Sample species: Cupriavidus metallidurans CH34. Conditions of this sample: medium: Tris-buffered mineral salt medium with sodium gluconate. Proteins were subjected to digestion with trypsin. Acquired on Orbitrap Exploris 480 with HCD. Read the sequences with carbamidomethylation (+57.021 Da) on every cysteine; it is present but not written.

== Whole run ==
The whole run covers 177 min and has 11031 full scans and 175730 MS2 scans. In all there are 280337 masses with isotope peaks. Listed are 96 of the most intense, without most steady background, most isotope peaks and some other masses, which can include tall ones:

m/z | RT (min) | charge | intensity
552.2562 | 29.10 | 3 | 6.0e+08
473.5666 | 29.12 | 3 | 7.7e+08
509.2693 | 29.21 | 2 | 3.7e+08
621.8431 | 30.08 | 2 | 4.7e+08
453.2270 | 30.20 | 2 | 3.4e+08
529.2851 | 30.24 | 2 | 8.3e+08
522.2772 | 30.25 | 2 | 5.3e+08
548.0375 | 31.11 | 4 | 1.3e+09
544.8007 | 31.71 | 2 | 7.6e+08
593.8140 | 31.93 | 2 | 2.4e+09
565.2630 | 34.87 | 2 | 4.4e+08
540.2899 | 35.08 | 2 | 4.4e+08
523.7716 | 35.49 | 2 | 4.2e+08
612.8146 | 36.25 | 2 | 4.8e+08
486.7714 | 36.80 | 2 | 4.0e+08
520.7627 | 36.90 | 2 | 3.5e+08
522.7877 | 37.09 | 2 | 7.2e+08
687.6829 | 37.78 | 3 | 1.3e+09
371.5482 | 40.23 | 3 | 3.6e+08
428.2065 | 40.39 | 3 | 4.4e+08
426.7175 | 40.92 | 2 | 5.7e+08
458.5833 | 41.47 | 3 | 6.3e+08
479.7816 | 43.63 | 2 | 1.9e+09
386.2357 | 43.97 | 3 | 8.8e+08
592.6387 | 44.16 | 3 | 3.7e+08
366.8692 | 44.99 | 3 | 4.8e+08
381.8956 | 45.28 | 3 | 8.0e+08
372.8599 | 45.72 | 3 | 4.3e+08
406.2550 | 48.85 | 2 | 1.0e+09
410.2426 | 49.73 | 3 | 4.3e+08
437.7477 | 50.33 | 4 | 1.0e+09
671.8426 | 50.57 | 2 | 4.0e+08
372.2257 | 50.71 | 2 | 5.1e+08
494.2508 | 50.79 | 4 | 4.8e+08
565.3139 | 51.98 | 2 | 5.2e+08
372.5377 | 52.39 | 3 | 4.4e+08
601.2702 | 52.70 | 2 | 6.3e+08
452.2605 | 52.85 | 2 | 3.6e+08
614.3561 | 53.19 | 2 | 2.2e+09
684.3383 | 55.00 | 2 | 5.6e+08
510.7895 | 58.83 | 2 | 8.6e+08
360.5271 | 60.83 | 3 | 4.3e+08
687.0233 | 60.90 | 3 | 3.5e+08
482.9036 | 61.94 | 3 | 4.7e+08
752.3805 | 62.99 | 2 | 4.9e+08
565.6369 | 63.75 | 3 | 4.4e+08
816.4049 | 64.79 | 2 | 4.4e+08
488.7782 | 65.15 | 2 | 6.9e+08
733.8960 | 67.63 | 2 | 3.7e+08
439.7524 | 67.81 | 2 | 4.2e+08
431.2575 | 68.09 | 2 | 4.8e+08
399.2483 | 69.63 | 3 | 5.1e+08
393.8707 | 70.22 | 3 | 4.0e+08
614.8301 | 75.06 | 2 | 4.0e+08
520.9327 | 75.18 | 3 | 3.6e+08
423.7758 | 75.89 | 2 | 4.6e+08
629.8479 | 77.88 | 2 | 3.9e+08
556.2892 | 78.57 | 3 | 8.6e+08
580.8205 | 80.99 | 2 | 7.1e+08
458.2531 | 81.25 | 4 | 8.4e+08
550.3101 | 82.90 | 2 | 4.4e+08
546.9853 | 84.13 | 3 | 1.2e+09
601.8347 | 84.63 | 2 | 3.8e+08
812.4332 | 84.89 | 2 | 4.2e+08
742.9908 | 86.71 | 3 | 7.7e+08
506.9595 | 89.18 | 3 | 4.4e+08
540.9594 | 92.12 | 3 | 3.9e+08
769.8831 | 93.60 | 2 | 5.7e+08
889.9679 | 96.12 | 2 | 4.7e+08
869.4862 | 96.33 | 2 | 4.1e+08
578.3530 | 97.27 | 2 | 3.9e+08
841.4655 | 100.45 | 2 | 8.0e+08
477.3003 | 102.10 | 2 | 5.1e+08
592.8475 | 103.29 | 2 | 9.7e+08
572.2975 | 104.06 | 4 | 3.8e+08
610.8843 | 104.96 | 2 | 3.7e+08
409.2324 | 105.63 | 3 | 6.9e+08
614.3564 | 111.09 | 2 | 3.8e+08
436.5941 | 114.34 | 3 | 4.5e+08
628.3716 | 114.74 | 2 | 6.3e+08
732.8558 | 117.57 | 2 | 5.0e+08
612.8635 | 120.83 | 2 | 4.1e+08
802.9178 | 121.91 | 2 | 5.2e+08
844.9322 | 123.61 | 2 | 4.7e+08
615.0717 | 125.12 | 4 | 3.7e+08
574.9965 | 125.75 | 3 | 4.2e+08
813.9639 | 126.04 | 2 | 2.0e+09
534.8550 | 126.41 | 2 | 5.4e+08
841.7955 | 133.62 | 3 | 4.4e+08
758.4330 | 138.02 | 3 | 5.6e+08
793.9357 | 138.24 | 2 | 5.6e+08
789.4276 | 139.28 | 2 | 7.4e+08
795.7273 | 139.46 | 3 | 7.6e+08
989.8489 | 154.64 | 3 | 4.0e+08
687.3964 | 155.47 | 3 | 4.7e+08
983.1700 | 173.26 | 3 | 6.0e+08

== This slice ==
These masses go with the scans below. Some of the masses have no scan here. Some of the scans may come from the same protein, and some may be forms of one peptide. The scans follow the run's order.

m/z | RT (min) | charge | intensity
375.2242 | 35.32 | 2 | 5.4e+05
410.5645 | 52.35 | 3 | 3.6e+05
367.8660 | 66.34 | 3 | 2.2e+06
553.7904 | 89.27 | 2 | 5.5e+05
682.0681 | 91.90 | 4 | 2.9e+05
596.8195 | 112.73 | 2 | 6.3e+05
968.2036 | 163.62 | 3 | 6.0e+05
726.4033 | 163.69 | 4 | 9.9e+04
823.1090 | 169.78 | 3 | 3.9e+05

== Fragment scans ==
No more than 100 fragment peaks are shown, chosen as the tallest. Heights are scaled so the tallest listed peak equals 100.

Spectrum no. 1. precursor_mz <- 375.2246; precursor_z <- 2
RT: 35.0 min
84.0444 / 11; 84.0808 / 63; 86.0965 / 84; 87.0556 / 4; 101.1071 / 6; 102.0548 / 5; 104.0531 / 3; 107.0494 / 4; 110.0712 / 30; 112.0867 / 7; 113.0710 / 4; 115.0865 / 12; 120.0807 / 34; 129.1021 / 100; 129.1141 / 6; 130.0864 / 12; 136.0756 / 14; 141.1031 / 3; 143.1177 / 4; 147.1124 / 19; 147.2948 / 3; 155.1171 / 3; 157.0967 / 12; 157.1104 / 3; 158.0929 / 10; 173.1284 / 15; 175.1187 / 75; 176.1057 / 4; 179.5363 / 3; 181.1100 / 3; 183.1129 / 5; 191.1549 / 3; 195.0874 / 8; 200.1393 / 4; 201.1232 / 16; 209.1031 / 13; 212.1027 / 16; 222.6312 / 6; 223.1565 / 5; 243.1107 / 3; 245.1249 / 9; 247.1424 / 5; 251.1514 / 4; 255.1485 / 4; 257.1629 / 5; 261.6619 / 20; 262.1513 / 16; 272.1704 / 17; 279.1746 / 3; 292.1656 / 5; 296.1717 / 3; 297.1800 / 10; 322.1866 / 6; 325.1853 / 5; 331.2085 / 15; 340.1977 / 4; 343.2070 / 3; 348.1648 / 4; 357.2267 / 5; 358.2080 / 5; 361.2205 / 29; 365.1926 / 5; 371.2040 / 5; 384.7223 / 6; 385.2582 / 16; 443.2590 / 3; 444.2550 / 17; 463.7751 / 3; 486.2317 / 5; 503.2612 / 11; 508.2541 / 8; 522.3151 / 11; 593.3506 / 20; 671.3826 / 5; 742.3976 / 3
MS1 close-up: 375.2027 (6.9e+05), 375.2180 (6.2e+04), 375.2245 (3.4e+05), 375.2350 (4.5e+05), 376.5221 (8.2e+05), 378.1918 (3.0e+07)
Fragment assignments:
Imm-L/I 86.0965
Imm-H 110.0712
Imm-R-NH3 112.0867
a2 129.1021
Imm-R 129.1141
b2 157.0967
y1-NH3 158.0929
y1 175.1187
AH-CO internal 181.1100
a3 200.1393
AH internal 209.1031
HI-CO internal 223.1565
HI internal 251.1514
y2-NH3 255.1485
y4²⁺ 261.6619
y2 272.1704
y5²⁺ 297.1800
AHI internal 322.1866
b4 365.1926
y3 385.2582
y4 522.3151
y5 593.3506
Possible identities: {"GVAHIPR": 0.95}
Protein: PNPLA domain-containing protein (Rmet_3553, Q1LHF1)

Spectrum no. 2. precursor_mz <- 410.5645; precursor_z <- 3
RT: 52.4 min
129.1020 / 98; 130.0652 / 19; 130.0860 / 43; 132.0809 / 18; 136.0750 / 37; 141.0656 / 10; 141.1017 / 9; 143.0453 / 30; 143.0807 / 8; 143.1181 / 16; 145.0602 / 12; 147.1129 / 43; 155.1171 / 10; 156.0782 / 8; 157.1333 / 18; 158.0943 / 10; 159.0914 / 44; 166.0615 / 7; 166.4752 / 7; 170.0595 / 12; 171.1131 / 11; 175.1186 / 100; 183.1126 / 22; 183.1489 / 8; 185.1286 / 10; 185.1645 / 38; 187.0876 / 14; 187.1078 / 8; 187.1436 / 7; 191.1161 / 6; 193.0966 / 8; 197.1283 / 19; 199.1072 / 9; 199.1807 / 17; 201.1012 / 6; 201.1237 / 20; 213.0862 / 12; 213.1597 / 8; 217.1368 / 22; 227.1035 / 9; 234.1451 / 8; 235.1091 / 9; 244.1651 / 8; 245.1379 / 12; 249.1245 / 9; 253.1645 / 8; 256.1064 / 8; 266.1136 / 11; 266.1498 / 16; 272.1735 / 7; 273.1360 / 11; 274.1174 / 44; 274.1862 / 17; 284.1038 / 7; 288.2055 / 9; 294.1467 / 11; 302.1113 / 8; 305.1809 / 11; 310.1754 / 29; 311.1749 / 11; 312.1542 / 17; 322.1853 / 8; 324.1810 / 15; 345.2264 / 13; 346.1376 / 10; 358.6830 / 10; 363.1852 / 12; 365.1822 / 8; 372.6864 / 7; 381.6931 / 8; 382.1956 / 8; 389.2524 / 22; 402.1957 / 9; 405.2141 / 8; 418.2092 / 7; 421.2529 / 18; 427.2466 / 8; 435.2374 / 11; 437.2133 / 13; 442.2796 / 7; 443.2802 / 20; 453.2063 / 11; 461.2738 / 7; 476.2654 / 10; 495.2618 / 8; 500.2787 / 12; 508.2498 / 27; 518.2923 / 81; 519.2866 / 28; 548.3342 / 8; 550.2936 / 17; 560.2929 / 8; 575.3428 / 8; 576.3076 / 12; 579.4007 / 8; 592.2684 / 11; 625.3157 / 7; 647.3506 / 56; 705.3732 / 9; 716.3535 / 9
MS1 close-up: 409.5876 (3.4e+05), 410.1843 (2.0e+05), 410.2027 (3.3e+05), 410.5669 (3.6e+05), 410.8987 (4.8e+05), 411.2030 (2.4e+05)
Fragment assignments:
b3-H2O²⁺ 141.1017
y1-NH3 158.0943
y1 175.1186
y2 274.1862
y5²⁺ 324.1810
b7²⁺ 405.2141
y3 421.2529
b9-H2O²⁺ 519.2866
y4 550.2936
y5 647.3506
Possible identities: {"KLGFHPEFVR": 0.85}
Protein: PNPLA domain-containing protein (Rmet_3553, Q1LHF1)

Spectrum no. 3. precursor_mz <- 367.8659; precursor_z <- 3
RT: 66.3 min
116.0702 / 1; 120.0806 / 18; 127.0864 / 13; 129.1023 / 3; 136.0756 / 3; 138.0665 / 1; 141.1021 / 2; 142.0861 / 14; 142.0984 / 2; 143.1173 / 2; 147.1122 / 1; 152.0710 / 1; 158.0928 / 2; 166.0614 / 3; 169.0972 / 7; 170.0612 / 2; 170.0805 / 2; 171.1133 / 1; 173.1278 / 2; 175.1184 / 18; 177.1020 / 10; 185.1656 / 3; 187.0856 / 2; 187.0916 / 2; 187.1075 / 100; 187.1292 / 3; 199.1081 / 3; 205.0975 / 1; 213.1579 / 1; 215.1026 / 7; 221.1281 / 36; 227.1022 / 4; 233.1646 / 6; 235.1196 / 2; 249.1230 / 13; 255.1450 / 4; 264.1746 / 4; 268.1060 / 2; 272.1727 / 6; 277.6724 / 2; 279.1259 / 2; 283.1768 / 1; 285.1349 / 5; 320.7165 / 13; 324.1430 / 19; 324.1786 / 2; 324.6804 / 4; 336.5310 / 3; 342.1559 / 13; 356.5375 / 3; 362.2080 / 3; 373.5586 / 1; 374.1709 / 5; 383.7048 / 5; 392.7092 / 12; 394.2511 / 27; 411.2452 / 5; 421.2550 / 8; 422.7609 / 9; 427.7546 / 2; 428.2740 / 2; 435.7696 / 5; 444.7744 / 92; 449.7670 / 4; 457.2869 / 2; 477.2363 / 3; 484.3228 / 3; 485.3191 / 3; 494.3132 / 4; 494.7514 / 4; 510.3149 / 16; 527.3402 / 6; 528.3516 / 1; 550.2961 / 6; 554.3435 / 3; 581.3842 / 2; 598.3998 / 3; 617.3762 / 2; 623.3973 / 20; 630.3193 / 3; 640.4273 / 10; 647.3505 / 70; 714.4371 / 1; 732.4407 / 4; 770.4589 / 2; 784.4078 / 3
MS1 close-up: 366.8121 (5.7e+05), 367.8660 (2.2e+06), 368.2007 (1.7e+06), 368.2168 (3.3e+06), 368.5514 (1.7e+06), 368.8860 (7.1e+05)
Compared with scan 2, this peptide measures about 128.10 Da lighter. Shared peaks include that scan's y1, y3, y4, y5 and y5²⁺.
Fragment assignments:
Imm-F 120.0806
a2 143.1173
y1-NH3 158.0928
b2 171.1133
y1 175.1184
y5²⁺ 324.1786
GFH internal 342.1559
PEF internal 374.1709
y6-H2O²⁺ 383.7048
y6²⁺ 392.7092
y3 421.2550
y8²⁺ 494.7514
y4 550.2961
y5-NH3 630.3193
y5 647.3505
y6 784.4078
Possible identities: {"LGFHPEFVR": 0.99}
Protein: PNPLA domain-containing protein (Rmet_3553, Q1LHF1)

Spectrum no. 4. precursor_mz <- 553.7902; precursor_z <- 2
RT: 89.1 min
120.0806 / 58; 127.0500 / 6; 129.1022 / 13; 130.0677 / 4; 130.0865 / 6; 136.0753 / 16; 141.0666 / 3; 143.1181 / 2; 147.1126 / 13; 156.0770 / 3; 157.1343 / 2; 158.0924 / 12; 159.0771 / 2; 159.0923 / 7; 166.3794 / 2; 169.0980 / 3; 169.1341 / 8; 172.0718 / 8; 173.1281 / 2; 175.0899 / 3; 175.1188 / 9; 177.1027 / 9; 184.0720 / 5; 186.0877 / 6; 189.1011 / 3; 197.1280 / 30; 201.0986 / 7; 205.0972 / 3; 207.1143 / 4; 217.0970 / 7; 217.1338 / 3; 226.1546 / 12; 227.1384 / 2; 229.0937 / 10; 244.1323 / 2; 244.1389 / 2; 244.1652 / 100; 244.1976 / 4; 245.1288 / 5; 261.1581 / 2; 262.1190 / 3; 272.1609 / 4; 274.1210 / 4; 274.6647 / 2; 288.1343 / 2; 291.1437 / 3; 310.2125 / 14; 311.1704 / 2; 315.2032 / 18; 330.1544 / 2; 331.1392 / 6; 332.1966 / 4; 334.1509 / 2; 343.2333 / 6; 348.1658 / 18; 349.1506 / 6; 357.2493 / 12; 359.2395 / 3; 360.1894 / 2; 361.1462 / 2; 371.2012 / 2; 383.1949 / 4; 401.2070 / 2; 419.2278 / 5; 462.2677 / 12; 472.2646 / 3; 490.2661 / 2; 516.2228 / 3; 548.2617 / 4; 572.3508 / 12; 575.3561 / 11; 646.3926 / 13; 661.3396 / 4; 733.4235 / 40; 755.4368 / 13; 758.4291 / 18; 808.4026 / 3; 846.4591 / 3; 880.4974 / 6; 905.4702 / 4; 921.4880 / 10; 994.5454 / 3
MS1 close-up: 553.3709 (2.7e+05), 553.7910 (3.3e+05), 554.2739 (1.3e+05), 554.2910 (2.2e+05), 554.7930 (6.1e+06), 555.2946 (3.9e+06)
Fragment assignments:
Imm-Y 136.0753
a2 158.0924
Imm-W 159.0923
y1 175.1188
b2 186.0877
b3-H2O 331.1392
b3 349.1506
y6-NH3²⁺ 371.2012
y5 572.3508
y6 758.4291
y7 921.4880
Possible identities: {"NAYWGNLLR": 0.60}
Protein: PNPLA domain-containing protein (Rmet_3553, Q1LHF1), if the peptide is right

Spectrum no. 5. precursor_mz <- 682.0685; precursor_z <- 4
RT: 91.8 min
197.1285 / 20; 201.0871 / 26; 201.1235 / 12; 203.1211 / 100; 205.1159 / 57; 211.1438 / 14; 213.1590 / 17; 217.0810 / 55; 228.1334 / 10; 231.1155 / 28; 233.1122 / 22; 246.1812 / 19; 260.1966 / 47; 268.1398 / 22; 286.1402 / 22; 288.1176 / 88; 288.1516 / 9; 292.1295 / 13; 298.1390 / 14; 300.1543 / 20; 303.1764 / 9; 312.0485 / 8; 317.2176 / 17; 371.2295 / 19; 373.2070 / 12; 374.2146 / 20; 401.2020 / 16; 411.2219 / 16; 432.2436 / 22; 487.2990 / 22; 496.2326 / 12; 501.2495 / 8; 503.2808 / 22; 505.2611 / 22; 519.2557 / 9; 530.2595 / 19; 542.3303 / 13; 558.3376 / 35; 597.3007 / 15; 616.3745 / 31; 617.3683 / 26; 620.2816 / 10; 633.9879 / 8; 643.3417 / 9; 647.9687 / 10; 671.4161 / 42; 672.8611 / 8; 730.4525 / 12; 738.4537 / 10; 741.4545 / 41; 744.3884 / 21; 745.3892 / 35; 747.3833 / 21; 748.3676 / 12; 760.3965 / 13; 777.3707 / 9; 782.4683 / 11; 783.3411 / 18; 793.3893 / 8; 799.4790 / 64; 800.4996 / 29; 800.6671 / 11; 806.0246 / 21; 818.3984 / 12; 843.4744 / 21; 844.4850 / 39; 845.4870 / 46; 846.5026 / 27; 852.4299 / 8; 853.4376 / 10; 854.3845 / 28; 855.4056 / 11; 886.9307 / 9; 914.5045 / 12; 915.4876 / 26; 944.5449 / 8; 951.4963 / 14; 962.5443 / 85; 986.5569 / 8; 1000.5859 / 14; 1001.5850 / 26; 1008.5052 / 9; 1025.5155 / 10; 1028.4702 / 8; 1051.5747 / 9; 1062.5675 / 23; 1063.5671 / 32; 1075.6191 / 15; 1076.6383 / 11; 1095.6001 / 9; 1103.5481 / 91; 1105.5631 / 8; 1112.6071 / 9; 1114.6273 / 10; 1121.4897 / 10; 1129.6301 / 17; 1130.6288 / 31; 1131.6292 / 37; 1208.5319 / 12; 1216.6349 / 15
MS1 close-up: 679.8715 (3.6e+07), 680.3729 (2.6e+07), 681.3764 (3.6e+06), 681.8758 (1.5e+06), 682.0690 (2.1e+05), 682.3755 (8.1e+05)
Fragment assignments:
b2 197.1285
y8²⁺ 496.2326
y4 505.2611
y5 620.2816
y6 783.3411
y20³⁺ 806.0246
y7 854.3845
y17²⁺ 1028.4702
y18²⁺ 1121.4897
y20²⁺ 1208.5319
Possible identities: {"VPISSWDYTRPEAMTHAYDLGCR": 0.90}
Protein: PNPLA domain-containing protein (Rmet_3553, Q1LHF1)
Probable second peptide in the scan: EAVFAVTIPEER (2+), giving b2 201.0871, b3 300.1543, y4 530.2595, y5 643.3417, y6 744.3884

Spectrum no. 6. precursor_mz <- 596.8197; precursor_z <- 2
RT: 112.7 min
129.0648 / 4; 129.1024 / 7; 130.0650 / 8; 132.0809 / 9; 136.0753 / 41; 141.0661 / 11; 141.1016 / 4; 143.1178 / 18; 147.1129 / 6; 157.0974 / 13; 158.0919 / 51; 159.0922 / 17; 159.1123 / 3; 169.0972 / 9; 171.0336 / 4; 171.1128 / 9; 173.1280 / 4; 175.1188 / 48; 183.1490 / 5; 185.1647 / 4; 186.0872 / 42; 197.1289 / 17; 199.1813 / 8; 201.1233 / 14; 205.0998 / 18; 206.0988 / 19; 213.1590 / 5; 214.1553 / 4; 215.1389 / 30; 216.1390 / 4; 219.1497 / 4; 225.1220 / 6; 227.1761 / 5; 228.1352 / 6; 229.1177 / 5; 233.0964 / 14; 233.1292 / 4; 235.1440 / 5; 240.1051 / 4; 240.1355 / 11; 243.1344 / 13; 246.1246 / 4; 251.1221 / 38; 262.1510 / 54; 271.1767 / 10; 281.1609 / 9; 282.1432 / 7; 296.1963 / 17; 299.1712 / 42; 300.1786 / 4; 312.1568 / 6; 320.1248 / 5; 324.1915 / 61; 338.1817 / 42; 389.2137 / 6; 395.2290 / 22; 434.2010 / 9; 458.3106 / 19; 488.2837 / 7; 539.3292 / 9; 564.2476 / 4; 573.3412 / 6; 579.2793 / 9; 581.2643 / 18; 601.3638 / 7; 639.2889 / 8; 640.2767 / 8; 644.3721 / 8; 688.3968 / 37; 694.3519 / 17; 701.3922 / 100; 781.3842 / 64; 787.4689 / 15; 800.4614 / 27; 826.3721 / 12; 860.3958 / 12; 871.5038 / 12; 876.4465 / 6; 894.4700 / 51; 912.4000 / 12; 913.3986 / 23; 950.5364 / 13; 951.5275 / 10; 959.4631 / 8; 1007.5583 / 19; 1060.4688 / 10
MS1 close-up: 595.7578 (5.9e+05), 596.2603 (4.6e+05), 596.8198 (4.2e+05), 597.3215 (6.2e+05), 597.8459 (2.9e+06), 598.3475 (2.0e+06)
Fragment assignments:
a2 158.0919
y1 175.1188
b2 186.0872
y2 262.1510
a3 271.1767
b3-H2O 281.1609
b3-NH3 282.1432
b3 299.1712
FGD internal 320.1248
b4-NH3 395.2290
y4 434.2010
y5 581.2643
y6 694.3519
y7 781.3842
y8 894.4700
y9 1007.5583
Possible identities: {"NALLSLFGDSR": 0.99}
Protein: PNPLA domain-containing protein (Rmet_3553, Q1LHF1)

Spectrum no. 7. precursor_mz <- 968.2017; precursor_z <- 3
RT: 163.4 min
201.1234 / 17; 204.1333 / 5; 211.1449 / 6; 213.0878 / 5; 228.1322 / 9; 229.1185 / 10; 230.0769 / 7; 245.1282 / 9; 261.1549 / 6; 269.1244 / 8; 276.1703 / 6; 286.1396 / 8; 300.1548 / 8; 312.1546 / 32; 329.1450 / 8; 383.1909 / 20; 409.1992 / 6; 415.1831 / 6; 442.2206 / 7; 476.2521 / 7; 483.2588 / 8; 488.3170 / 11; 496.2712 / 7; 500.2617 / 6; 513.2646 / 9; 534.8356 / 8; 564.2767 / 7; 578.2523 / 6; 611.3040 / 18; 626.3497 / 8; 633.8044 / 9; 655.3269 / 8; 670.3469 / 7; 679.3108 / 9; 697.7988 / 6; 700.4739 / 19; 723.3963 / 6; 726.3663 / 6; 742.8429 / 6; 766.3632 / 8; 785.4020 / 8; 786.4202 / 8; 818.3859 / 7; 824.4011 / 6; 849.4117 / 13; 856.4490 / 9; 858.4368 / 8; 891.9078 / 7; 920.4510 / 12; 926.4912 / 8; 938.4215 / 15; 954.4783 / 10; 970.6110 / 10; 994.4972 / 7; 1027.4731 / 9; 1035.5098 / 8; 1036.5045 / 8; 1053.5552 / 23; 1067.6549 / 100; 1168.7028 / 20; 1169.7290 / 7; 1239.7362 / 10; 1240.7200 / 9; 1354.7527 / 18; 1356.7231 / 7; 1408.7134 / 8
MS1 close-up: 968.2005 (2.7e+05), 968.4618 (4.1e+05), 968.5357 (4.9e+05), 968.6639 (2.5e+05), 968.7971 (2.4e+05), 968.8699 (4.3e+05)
Fragment assignments:
GGL internal 228.1322
DGG internal 230.0769
PGN internal 269.1244
y2 276.1703
LDG internal 286.1396
DAL internal 300.1548
PVD internal 312.1546
VDN internal 329.1450
PVDA internal 383.1909
DALD internal 415.1831
y4 488.3170
b6 513.2646
PVDALD internal 611.3040
b7 626.3497
y6 700.4739
a10 926.4912
b10 954.4783
y9 970.6110
b11 1053.5552
y10 1067.6549
y11 1168.7028
y12 1239.7362
y13 1354.7527
Possible identities: {"AVLDGGLVDNVPVDALDATPGNVLVLVTR": 0.90}
Protein: PNPLA domain-containing protein (Rmet_3553, Q1LHF1)

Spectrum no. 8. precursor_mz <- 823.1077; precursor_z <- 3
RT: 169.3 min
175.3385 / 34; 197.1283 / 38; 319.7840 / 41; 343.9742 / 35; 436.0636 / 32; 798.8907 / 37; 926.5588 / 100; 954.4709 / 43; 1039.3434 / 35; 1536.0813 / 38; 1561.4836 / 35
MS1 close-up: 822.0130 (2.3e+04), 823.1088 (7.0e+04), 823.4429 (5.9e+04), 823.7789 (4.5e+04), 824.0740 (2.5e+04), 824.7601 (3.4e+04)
Fragment assignments:
y8 926.5588
b9 954.4709
Possible identities: {"SPEDLADLLLQSASTPPFTPVLR": 0.60}
Protein: PNPLA domain-containing protein (Rmet_3553, Q1LHF1), if the peptide is right

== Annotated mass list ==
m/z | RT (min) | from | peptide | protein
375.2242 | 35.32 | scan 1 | GVAHIPR | PNPLA domain-containing protein (Q1LHF1)
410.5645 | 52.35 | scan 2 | KLGFHPEFVR | PNPLA domain-containing protein (Q1LHF1)
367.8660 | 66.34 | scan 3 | LGFHPEFVR | PNPLA domain-containing protein (Q1LHF1)
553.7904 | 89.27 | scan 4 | NAYWGNLLR (uncertain) | PNPLA domain-containing protein (Q1LHF1), if the peptide is right
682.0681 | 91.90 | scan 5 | VPISSWDYTRPEAMTHAYDLGCR | PNPLA domain-containing protein (Q1LHF1)
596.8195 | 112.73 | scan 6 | NALLSLFGDSR | PNPLA domain-containing protein (Q1LHF1)
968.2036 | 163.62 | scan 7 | AVLDGGLVDNVPVDALDATPGNVLVLVTR | PNPLA domain-containing protein (Q1LHF1)
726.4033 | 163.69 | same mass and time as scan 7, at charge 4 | AVLDGGLVDNVPVDALDATPGNVLVLVTR | PNPLA domain-containing protein (Q1LHF1)
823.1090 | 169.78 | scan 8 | SPEDLADLLLQSASTPPFTPVLR (uncertain) | PNPLA domain-containing protein (Q1LHF1), if the peptide is right

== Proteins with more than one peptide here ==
- Scans 1, 2, 3, 5, 6 and 7: 6 peptides of PNPLA domain-containing protein (Rmet_3553, Q1LHF1). These scans cover residues 104-114, 127-133, 165-174, 207-235 and 261-283 of its 303 residues. Scans 4 and 8 may belong here too.